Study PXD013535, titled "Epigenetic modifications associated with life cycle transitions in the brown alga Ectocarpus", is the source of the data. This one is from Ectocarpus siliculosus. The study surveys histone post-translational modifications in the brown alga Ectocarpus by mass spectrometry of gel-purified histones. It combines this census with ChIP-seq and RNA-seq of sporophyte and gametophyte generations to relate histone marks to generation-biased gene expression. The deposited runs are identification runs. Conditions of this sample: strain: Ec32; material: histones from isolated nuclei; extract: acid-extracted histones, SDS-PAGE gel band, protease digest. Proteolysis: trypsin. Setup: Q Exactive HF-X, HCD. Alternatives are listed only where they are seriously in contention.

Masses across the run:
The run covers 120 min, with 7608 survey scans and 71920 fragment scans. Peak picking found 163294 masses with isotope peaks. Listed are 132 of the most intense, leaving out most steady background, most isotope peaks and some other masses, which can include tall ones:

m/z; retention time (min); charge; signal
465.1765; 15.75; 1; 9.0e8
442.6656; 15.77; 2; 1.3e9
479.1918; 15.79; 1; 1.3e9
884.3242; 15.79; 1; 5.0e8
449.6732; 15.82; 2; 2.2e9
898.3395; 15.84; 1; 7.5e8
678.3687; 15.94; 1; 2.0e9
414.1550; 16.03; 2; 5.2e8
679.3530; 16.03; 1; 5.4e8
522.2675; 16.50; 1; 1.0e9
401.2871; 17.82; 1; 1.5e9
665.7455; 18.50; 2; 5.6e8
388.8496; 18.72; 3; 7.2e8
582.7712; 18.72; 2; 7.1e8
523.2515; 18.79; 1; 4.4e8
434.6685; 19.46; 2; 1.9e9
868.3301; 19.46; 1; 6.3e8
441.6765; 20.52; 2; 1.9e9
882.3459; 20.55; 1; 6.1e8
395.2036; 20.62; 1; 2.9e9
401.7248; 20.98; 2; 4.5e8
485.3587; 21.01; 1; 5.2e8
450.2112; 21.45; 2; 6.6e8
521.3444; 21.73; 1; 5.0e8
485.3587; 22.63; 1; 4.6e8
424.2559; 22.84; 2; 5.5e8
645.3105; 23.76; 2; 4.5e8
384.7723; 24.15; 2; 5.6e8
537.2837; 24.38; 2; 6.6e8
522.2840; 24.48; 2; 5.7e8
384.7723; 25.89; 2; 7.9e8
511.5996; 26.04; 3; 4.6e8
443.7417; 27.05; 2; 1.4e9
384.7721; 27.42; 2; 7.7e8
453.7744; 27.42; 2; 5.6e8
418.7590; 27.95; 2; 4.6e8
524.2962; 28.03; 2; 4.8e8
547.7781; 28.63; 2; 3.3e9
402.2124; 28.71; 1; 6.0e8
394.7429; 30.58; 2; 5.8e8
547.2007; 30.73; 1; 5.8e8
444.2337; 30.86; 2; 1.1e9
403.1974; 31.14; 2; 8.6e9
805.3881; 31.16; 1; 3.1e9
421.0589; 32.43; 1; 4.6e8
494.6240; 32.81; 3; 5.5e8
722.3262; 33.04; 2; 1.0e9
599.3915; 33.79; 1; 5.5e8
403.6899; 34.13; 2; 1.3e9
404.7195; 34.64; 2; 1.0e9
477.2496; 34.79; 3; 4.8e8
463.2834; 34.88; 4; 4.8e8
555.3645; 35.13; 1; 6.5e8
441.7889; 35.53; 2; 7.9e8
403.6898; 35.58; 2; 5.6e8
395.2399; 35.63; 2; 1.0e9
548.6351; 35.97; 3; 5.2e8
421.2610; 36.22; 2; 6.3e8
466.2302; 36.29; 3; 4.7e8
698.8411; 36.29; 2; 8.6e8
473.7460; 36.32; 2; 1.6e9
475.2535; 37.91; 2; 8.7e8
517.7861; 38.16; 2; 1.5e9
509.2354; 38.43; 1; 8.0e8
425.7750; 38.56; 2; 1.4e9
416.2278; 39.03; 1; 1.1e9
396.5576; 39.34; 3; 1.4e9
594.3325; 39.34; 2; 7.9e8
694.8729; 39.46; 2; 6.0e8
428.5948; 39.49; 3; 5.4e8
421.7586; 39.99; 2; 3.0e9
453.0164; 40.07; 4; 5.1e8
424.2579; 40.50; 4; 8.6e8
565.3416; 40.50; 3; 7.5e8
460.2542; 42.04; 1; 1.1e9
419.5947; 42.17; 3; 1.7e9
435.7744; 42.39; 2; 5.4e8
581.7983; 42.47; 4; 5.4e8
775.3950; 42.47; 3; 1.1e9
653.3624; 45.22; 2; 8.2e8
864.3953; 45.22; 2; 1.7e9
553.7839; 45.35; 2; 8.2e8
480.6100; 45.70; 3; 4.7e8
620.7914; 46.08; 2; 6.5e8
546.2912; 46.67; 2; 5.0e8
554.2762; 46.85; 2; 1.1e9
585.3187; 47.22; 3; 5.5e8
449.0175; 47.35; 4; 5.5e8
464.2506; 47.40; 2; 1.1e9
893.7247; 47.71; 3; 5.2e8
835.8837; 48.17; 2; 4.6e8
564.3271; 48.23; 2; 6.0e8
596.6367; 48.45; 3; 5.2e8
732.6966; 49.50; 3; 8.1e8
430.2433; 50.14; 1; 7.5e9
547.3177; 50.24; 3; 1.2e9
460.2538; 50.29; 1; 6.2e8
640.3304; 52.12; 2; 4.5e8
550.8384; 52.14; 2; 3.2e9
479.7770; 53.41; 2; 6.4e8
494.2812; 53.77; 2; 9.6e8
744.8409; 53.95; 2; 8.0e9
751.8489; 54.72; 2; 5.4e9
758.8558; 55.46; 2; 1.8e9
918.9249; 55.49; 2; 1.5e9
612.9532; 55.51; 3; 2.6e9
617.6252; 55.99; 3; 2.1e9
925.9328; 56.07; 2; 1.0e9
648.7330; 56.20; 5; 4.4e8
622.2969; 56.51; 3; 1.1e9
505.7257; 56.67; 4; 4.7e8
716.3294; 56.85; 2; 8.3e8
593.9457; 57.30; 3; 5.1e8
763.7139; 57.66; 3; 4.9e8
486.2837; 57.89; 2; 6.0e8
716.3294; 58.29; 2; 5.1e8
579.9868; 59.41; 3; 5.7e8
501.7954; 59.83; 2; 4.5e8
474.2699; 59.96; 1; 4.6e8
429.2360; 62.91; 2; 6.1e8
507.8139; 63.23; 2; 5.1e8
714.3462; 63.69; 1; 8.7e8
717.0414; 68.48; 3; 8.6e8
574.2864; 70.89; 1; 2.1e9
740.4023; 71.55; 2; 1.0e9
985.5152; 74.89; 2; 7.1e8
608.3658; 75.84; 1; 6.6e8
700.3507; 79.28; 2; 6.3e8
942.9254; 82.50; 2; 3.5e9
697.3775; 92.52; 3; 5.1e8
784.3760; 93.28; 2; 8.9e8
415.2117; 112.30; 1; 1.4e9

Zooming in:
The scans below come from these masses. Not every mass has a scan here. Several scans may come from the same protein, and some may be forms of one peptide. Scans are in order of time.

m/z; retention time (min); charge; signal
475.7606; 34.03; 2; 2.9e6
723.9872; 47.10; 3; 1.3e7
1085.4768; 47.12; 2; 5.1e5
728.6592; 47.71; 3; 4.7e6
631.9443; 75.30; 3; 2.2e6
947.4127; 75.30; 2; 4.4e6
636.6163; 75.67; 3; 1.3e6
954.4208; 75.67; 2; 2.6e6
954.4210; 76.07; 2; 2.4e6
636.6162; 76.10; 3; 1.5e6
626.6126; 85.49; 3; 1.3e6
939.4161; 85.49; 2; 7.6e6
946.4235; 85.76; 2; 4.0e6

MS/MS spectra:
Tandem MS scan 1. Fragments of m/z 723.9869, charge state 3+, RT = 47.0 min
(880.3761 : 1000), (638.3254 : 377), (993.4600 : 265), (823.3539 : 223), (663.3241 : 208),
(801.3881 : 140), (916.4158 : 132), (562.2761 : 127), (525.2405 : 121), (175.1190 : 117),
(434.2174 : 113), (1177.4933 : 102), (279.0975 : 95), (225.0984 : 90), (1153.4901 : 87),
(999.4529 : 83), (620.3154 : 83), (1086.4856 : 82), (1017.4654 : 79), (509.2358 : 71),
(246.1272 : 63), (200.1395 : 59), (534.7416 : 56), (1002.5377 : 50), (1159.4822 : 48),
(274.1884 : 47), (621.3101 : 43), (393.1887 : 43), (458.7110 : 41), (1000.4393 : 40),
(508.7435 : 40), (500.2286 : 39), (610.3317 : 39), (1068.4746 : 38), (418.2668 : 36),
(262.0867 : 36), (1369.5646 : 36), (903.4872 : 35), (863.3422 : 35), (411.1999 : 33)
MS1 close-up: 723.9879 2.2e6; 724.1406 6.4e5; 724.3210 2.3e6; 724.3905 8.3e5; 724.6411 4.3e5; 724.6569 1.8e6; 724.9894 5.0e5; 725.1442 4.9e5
Possible identities:
1. SHSVNIYDTC(cam)IGC(cam)TQC(cam)VR	0.99
From: Photosystem I iron-sulfur center (psaC, D1J7C7)
Fragment matches:
m/z 880.3761: y7
m/z 638.3254: b6
m/z 993.4600: y8
m/z 823.3539: y6
m/z 663.3241: y5
m/z 801.3881: b7
m/z 916.4158: b8
m/z 562.2761: y4
m/z 525.2405: b5
m/z 175.1190: y1
m/z 434.2174: y3
m/z 1177.4933: b10
m/z 279.0975: int(YD)
m/z 225.0984: b2
m/z 1153.4901: y9
m/z 999.4529: b9-H2O
m/z 620.3154: b6-H2O
m/z 1017.4654: b9
m/z 509.2358: b9²⁺
m/z 1159.4822: b10-H2O
m/z 274.1884: y2
m/z 393.1887: b4-H2O
m/z 458.7110: b8²⁺
m/z 1000.4393: b9-NH3
m/z 500.2286: b9-H2O²⁺
m/z 610.3317: a6
m/z 262.0867: int(TC(cam))
m/z 1369.5646: y11
m/z 863.3422: y7-NH3
m/z 411.1999: b4

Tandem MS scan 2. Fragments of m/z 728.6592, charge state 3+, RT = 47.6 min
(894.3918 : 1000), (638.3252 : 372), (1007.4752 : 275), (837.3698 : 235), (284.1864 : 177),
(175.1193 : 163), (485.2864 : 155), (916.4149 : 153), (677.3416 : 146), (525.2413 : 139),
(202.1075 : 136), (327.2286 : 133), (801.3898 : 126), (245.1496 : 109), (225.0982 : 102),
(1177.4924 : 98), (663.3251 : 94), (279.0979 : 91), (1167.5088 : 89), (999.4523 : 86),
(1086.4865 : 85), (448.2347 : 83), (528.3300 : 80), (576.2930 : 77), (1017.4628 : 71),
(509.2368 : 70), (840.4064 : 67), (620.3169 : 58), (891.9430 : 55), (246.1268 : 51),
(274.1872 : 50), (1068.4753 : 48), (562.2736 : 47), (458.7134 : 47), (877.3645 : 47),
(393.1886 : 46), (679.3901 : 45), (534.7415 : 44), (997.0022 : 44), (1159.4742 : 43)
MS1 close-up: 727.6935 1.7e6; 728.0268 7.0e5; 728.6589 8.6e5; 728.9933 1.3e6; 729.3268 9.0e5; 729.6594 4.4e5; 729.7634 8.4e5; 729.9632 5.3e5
Against scan 1, this peptide measures about 14.02 Da heavier. Recurring here: scan 1's b5, b6, b7, b8, b8²⁺, b9, b9²⁺ and b10. Shifted by that mass: that scan's y3 to 448.2347, y4 to 576.2930, y5 to 677.3416, y6 to 837.3698, y7 to 894.3918.
Possible identities:
1. SHSVNIYDTC(cam)IGC(cam)TQC(cam)VR(me)	0.99
From: Photosystem I iron-sulfur center (psaC, D1J7C7)
Fragment matches:
m/z 894.3918: y7
m/z 638.3252: b6
m/z 1007.4752: y8
m/z 837.3698: y6
m/z 916.4149: b8
m/z 677.3416: y5
m/z 525.2413: b5
m/z 801.3898: b7
m/z 225.0982: b2
m/z 1177.4924: b10
m/z 279.0979: int(YD)
m/z 1167.5088: y9
m/z 999.4523: b9-H2O
m/z 448.2347: y3
m/z 576.2930: y4
m/z 1017.4628: b9
m/z 509.2368: b9²⁺
m/z 620.3169: b6-H2O
m/z 458.7134: b8²⁺
m/z 877.3645: y7-NH3
m/z 393.1886: b4-H2O
m/z 1159.4742: b10-H2O

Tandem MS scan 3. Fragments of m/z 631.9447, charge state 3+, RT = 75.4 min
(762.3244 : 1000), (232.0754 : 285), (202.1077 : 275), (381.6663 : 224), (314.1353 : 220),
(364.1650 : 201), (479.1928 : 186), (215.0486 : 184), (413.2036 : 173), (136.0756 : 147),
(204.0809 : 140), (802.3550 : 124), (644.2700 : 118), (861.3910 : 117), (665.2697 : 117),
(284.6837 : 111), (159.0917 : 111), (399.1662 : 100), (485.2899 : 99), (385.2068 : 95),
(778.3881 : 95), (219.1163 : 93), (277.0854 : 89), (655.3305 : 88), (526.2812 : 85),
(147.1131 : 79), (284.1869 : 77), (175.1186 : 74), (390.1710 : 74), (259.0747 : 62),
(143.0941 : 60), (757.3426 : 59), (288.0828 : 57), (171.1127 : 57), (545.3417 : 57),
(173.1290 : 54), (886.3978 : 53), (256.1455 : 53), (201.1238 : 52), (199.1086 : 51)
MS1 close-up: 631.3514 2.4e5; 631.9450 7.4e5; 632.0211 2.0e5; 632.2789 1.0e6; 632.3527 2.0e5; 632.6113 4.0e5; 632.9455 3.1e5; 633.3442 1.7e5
Possible identities:
1. AC(cam)PTDVLEM(ox)VPWDGC(cam)K	0.99
From: Photosystem I iron-sulfur center (psaC, D1J7C7)
Fragment matches:
m/z 762.3244: y6
m/z 232.0754: b2
m/z 381.6663: y6²⁺
m/z 314.1353: int(PTD)
m/z 364.1650: y3
m/z 479.1928: y4
m/z 413.2036: int(PTDV)
m/z 204.0809: a2
m/z 644.2700: b6
m/z 861.3910: y7
m/z 665.2697: y5
m/z 159.0917: W immonium
m/z 399.1662: int(PWD)
m/z 277.0854: int(EM(ox))
m/z 655.3305: int(PTDVLE)
m/z 147.1131: y1
m/z 390.1710: int(LEM(ox))
m/z 259.0747: int(EM(ox)-H2O)
m/z 171.1127: int(PT-CO)
m/z 886.3978: b8
m/z 199.1086: int(PT)

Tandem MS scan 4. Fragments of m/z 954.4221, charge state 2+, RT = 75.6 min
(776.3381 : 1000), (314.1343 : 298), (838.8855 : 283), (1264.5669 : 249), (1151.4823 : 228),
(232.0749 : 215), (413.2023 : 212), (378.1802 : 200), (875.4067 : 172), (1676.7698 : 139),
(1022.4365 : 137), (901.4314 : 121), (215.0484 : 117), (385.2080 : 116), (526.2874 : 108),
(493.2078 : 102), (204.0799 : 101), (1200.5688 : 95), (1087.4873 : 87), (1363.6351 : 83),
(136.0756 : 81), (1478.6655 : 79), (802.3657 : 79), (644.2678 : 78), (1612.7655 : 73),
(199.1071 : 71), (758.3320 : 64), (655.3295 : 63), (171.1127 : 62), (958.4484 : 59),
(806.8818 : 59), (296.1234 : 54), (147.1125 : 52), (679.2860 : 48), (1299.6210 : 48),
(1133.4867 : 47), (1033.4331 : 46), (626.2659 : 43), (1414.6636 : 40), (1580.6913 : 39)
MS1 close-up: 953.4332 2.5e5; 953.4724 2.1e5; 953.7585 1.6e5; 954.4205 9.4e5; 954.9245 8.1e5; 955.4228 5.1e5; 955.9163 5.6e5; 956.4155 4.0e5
Relative to scan 3, the neutral mass is about 14.02 Da heavier. The peaks in common include that scan's b2, b6 and y1. Moved by the same mass: that scan's y3 to 378.1802, y4 to 493.2078, y5 to 679.2860, y6 to 776.3381, y7 to 875.4067.
Possible identities:
1. AC(cam)PTDVLEM(ox)VPWDGC(pam)K	0.75
2. something else	0.25
From: Photosystem I iron-sulfur center (psaC, D1J7C7), if the peptide is right
Fragment matches:
m/z 776.3381: y6
m/z 314.1343: int(PTD)
m/z 838.8855: y14²⁺
m/z 1264.5669: y10
m/z 1151.4823: y9
m/z 232.0749: b2
m/z 413.2023: int(PTDV)
m/z 378.1802: y3
m/z 875.4067: y7
m/z 1676.7698: y14
m/z 1022.4365: y8
m/z 526.2874: int(PTDVL)
m/z 493.2078: y4
m/z 204.0799: a2
m/z 1200.5688: y10-CH4SO
m/z 1087.4873: y9-CH4SO
m/z 1363.6351: y11
m/z 1478.6655: y12
m/z 644.2678: b6
m/z 1612.7655: y14-CH4SO
m/z 199.1071: int(PT)
m/z 758.3320: y6-H2O
m/z 655.3295: int(PTDVLE)
m/z 171.1127: int(PT-CO)
m/z 958.4484: y8-CH4SO
m/z 806.8818: y14-CH4SO²⁺
m/z 296.1234: int(PTD-H2O)
m/z 147.1125: y1
m/z 679.2860: y5
m/z 1033.4331: b9
m/z 626.2659: b6-H2O
m/z 1414.6636: y12-CH4SO

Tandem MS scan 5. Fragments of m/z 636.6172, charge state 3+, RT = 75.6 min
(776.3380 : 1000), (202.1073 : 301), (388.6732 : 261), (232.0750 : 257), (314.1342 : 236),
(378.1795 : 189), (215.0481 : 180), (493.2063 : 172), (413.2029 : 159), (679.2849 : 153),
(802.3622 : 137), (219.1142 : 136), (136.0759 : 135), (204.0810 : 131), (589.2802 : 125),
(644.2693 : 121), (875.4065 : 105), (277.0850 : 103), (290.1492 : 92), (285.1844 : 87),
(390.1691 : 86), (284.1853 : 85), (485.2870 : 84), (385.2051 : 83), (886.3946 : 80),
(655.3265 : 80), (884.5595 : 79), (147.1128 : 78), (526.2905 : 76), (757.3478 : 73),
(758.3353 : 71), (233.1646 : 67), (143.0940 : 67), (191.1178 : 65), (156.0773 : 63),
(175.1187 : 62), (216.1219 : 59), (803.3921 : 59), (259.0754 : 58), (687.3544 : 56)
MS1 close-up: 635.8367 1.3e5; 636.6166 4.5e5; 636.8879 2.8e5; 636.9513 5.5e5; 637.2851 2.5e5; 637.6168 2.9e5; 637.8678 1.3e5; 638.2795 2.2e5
Compared with scan 3, the neutral mass is about 14.02 Da heavier. The peaks in common include that scan's b2, b6, b8 and y1. Shifted by that mass, divided by the ion's charge: that scan's y3 to 378.1795, y4 to 493.2063, y5 to 679.2849, y6 to 776.3380, y6²⁺ to 388.6732.
Possible identities:
1. AC(cam)PTDVLEM(ox)VPWDGC(pam)K	0.75
2. something else	0.25
From: Photosystem I iron-sulfur center (psaC, D1J7C7), if the peptide is right
Fragment matches:
m/z 776.3380: y6
m/z 388.6732: y6²⁺
m/z 232.0750: b2
m/z 314.1342: int(PTD)
m/z 378.1795: y3
m/z 493.2063: y4
m/z 413.2029: int(PTDV)
m/z 679.2849: y5
m/z 204.0810: a2
m/z 644.2693: b6
m/z 875.4065: y7
m/z 277.0850: int(EM(ox))
m/z 390.1691: int(LEM(ox))
m/z 886.3946: b8
m/z 655.3265: int(PTDVLE)
m/z 147.1128: y1
m/z 757.3478: b7
m/z 259.0754: int(EM(ox)-H2O)

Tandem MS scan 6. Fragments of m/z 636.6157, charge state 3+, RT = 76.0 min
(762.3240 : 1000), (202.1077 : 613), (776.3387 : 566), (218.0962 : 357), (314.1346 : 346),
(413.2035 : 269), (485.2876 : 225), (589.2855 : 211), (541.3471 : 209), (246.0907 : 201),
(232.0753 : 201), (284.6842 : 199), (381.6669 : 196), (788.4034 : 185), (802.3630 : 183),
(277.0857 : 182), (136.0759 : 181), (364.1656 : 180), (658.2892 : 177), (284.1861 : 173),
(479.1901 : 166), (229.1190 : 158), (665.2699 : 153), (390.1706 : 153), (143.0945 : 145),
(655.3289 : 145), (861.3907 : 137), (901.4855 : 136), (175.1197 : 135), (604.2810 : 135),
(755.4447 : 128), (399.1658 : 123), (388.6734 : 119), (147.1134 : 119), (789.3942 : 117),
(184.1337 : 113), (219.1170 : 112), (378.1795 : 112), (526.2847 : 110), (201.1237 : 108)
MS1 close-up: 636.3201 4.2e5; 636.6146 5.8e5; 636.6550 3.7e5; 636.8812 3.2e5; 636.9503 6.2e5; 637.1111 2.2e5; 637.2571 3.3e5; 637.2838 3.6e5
Compared with scan 3, this peptide measures about 14.01 Da heavier. Recurring here: that scan's y1, y3, y4, y5, y6, y6²⁺ and y7. Moved by the same mass: that scan's b2 to 246.0907, b6 to 658.2892.
Possible identities:
1. AC(pam)PTDVLEM(ox)VPWDGC(cam)K	0.75
2. something else	0.25
From: Photosystem I iron-sulfur center (psaC, D1J7C7), if the peptide is right
Fragment matches:
m/z 762.3240: y6
m/z 218.0962: a2
m/z 314.1346: int(PTD)
m/z 413.2035: int(PTDV)
m/z 246.0907: b2
m/z 381.6669: y6²⁺
m/z 364.1656: y3
m/z 658.2892: b6
m/z 479.1901: y4
m/z 665.2699: y5
m/z 390.1706: int(LEM(ox))
m/z 655.3289: int(PTDVLE)
m/z 861.3907: y7
m/z 399.1658: int(PWD)
m/z 147.1134: y1
m/z 526.2847: int(PTDVL)

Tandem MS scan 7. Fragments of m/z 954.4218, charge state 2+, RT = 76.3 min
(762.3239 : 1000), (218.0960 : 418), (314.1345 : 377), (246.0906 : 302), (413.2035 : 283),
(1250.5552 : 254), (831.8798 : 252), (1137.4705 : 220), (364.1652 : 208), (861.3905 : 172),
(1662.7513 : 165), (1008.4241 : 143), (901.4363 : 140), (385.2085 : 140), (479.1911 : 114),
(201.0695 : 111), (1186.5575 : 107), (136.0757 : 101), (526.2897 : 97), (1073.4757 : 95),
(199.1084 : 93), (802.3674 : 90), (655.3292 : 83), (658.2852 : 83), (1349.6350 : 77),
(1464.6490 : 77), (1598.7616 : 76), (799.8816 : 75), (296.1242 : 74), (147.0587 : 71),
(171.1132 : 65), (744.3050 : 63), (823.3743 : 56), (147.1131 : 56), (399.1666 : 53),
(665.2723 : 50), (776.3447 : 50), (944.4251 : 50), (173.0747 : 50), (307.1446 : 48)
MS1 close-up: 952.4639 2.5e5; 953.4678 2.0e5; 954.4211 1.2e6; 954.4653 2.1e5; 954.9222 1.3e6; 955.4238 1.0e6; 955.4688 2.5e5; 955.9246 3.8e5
Compared with scan 3, this peptide measures about 14.02 Da heavier. Recurring here: scan 3's y1, y3, y4, y5, y6 and y7. Shifted by that mass: scan 3's b2 to 246.0906, b6 to 658.2852.
Possible identities:
1. AC(pam)PTDVLEM(ox)VPWDGC(cam)K	0.75
2. something else	0.25
From: Photosystem I iron-sulfur center (psaC, D1J7C7), if the peptide is right
Fragment matches:
m/z 762.3239: y6
m/z 218.0960: a2
m/z 314.1345: int(PTD)
m/z 246.0906: b2
m/z 413.2035: int(PTDV)
m/z 1250.5552: y10
m/z 831.8798: y14²⁺
m/z 1137.4705: y9
m/z 364.1652: y3
m/z 861.3905: y7
m/z 1662.7513: y14
m/z 1008.4241: y8
m/z 479.1911: y4
m/z 1186.5575: y10-CH4SO
m/z 526.2897: int(PTDVL)
m/z 1073.4757: y9-CH4SO
m/z 199.1084: int(PT)
m/z 655.3292: int(PTDVLE)
m/z 658.2852: b6
m/z 1349.6350: y11
m/z 1464.6490: y12
m/z 1598.7616: y14-CH4SO
m/z 799.8816: y14-CH4SO²⁺
m/z 296.1242: int(PTD-H2O)
m/z 171.1132: int(PT-CO)
m/z 147.1131: y1
m/z 399.1666: int(PWD)
m/z 665.2723: y5
m/z 944.4251: y8-CH4SO
m/z 307.1446: y2

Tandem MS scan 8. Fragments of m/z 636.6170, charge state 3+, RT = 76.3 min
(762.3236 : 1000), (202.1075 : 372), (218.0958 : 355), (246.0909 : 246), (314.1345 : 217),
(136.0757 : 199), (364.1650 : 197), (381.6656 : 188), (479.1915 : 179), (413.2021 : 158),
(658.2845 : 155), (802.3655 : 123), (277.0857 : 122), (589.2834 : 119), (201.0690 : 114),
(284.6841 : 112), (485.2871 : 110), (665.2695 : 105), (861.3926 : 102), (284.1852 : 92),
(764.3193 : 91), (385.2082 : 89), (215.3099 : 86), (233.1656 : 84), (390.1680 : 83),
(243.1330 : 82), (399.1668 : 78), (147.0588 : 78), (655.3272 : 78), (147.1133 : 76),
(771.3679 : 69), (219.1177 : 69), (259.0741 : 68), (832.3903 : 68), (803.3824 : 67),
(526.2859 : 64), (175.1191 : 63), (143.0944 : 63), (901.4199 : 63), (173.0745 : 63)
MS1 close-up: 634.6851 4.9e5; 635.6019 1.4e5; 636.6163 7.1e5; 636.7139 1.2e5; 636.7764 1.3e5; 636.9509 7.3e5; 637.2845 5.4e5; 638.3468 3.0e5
Against scan 3, this peptide measures about 14.02 Da heavier. Shared peaks include scan 3's y1, y3, y4, y5, y6, y6²⁺ and y7. Shifted by that mass: that scan's b2 to 246.0909, b6 to 658.2845.
Possible identities:
1. AC(pam)PTDVLEM(ox)VPWDGC(cam)K	0.75
2. something else	0.25
From: Photosystem I iron-sulfur center (psaC, D1J7C7), if the peptide is right
Fragment matches:
m/z 762.3236: y6
m/z 218.0958: a2
m/z 246.0909: b2
m/z 314.1345: int(PTD)
m/z 364.1650: y3
m/z 381.6656: y6²⁺
m/z 479.1915: y4
m/z 413.2021: int(PTDV)
m/z 658.2845: b6
m/z 277.0857: int(EM(ox))
m/z 665.2695: y5
m/z 861.3926: y7
m/z 390.1680: int(LEM(ox))
m/z 243.1330: int(LE)
m/z 399.1668: int(PWD)
m/z 655.3272: int(PTDVLE)
m/z 147.1133: y1
m/z 771.3679: b7
m/z 259.0741: int(EM(ox)-H2O)
m/z 526.2859: int(PTDVL)

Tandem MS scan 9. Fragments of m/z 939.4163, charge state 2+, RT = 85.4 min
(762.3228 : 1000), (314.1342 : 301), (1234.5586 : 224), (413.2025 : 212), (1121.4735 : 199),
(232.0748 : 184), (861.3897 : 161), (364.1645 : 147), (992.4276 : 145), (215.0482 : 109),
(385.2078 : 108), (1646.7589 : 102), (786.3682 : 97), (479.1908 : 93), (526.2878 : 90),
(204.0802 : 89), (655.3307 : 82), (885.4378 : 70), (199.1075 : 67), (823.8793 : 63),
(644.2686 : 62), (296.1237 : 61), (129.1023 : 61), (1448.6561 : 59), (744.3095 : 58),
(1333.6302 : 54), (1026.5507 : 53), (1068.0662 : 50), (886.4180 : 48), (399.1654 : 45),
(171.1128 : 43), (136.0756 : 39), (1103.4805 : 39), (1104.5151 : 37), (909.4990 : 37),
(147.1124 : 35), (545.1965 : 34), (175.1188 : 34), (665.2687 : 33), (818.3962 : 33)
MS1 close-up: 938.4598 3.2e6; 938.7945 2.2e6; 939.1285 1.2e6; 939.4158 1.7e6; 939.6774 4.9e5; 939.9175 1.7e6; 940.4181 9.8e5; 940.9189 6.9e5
Compared with scan 3, the neutral mass is about 15.99 Da lighter. Shared peaks include scan 3's b2, b6, y1, y3, y4, y5, y6 and y7.
Possible identities:
1. AC(cam)PTDVLEMVPWDGC(cam)K	0.99
From: Photosystem I iron-sulfur center (psaC, D1J7C7)
Fragment matches:
m/z 762.3228: y6
m/z 314.1342: int(PTD)
m/z 1234.5586: y10
m/z 413.2025: int(PTDV)
m/z 1121.4735: y9
m/z 232.0748: b2
m/z 861.3897: y7
m/z 364.1645: y3
m/z 992.4276: y8
m/z 1646.7589: y14
m/z 479.1908: y4
m/z 526.2878: int(PTDVL)
m/z 204.0802: a2
m/z 655.3307: int(PTDVLE)
m/z 199.1075: int(PT)
m/z 823.8793: y14²⁺
m/z 644.2686: b6
m/z 296.1237: int(PTD-H2O)
m/z 129.1023: y1-H2O
m/z 1448.6561: y12
m/z 744.3095: y6-H2O
m/z 1333.6302: y11
m/z 399.1654: int(PWD)
m/z 171.1128: int(PT-CO)
m/z 147.1124: y1
m/z 545.1965: b5
m/z 665.2687: y5

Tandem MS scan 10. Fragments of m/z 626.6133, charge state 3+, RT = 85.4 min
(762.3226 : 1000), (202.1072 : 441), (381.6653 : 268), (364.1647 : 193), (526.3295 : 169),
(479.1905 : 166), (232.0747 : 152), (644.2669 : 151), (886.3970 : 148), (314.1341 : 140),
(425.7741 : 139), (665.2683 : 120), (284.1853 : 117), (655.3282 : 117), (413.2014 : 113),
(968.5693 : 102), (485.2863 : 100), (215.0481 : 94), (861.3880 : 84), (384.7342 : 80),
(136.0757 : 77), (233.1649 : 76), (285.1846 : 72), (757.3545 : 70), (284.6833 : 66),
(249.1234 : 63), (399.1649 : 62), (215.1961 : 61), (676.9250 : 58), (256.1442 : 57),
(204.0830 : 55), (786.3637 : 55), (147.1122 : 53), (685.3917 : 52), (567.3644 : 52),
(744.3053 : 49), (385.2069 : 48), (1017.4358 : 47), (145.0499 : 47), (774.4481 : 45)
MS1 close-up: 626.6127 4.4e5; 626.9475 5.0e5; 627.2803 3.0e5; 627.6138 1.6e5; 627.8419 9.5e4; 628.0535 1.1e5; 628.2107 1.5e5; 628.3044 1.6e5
Same neutral mass as scan 9, in a different charge state and at about the same time. The peaks in common include that scan's b2, b6, y1, y3, y4, y5, y6 and y7.
Possible identities:
1. AC(cam)PTDVLEMVPWDGC(cam)K	0.99
From: Photosystem I iron-sulfur center (psaC, D1J7C7)
Fragment matches:
m/z 762.3226: y6
m/z 381.6653: y6²⁺
m/z 364.1647: y3
m/z 479.1905: y4
m/z 232.0747: b2
m/z 644.2669: b6
m/z 886.3970: b8
m/z 314.1341: int(PTD)
m/z 665.2683: y5
m/z 655.3282: int(PTDVLE)
m/z 413.2014: int(PTDV)
m/z 861.3880: y7
m/z 757.3545: b7
m/z 399.1649: int(PWD)
m/z 147.1122: y1
m/z 744.3053: y6-H2O
m/z 1017.4358: b9

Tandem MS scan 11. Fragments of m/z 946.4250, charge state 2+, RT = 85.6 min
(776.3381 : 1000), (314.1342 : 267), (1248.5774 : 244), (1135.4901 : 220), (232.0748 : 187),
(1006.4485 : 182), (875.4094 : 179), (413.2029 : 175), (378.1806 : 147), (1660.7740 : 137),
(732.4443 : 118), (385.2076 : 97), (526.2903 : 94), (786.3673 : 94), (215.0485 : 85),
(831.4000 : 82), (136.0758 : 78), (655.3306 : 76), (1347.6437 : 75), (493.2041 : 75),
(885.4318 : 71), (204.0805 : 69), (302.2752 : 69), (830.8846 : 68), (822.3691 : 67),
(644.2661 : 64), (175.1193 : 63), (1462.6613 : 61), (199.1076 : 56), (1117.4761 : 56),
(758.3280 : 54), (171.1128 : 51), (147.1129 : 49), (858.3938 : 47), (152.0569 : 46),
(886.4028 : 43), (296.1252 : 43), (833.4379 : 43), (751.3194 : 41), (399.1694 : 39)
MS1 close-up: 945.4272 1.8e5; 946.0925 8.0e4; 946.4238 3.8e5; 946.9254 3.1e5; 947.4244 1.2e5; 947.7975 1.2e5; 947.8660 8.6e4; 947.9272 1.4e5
Against scan 10, the neutral mass is about 14.02 Da heavier. Recurring here: scan 10's b2, b6, b8 and y1. Moved by the same mass: scan 10's y3 to 378.1806, y4 to 493.2041, y6 to 776.3381, y7 to 875.4094.
Possible identities:
1. AC(cam)PTDVLEMVPWDGC(pam)K	0.75
2. something else	0.25
From: Photosystem I iron-sulfur center (psaC, D1J7C7), if the peptide is right
Fragment matches:
m/z 776.3381: y6
m/z 314.1342: int(PTD)
m/z 1248.5774: y10
m/z 1135.4901: y9
m/z 232.0748: b2
m/z 1006.4485: y8
m/z 875.4094: y7
m/z 413.2029: int(PTDV)
m/z 378.1806: y3
m/z 1660.7740: y14
m/z 526.2903: int(PTDVL)
m/z 655.3306: int(PTDVLE)
m/z 1347.6437: y11
m/z 493.2041: y4
m/z 204.0805: a2
m/z 830.8846: y14²⁺
m/z 822.3691: y14-NH3²⁺
m/z 644.2661: b6
m/z 1462.6613: y12
m/z 199.1076: int(PT)
m/z 1117.4761: y9-H2O
m/z 758.3280: y6-H2O
m/z 171.1128: int(PT-CO)
m/z 147.1129: y1
m/z 886.4028: b8
m/z 296.1252: int(PTD-H2O)
m/z 399.1694: int(PWD)

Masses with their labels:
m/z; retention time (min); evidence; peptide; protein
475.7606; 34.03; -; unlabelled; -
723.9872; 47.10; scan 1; SHSVNIYDTC(cam)IGC(cam)TQC(cam)VR; psaC
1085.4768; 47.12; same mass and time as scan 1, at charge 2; SHSVNIYDTC(cam)IGC(cam)TQC(cam)VR; psaC
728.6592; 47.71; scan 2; SHSVNIYDTC(cam)IGC(cam)TQC(cam)VR(me); psaC
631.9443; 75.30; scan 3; AC(cam)PTDVLEM(ox)VPWDGC(cam)K; psaC
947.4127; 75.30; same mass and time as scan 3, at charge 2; AC(cam)PTDVLEM(ox)VPWDGC(cam)K; psaC
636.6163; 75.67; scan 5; AC(cam)PTDVLEM(ox)VPWDGC(pam)K (uncertain); psaC, if the peptide is right
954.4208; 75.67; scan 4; AC(cam)PTDVLEM(ox)VPWDGC(pam)K (uncertain); psaC, if the peptide is right
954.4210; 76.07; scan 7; AC(pam)PTDVLEM(ox)VPWDGC(cam)K (uncertain); psaC, if the peptide is right
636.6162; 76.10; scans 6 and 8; AC(pam)PTDVLEM(ox)VPWDGC(cam)K (uncertain); psaC, if the peptide is right
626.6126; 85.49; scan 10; AC(cam)PTDVLEMVPWDGC(cam)K; psaC
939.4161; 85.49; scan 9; AC(cam)PTDVLEMVPWDGC(cam)K; psaC
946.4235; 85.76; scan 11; AC(cam)PTDVLEMVPWDGC(pam)K (uncertain); psaC, if the peptide is right

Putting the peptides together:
- Scans 1, 2, 3, 9 and 10: 2 peptides of Photosystem I iron-sulfur center (psaC, D1J7C7). These scans cover residues 2-35 of its 81 residues. Scans 4, 5, 6, 7, 8 and 11 may belong here too.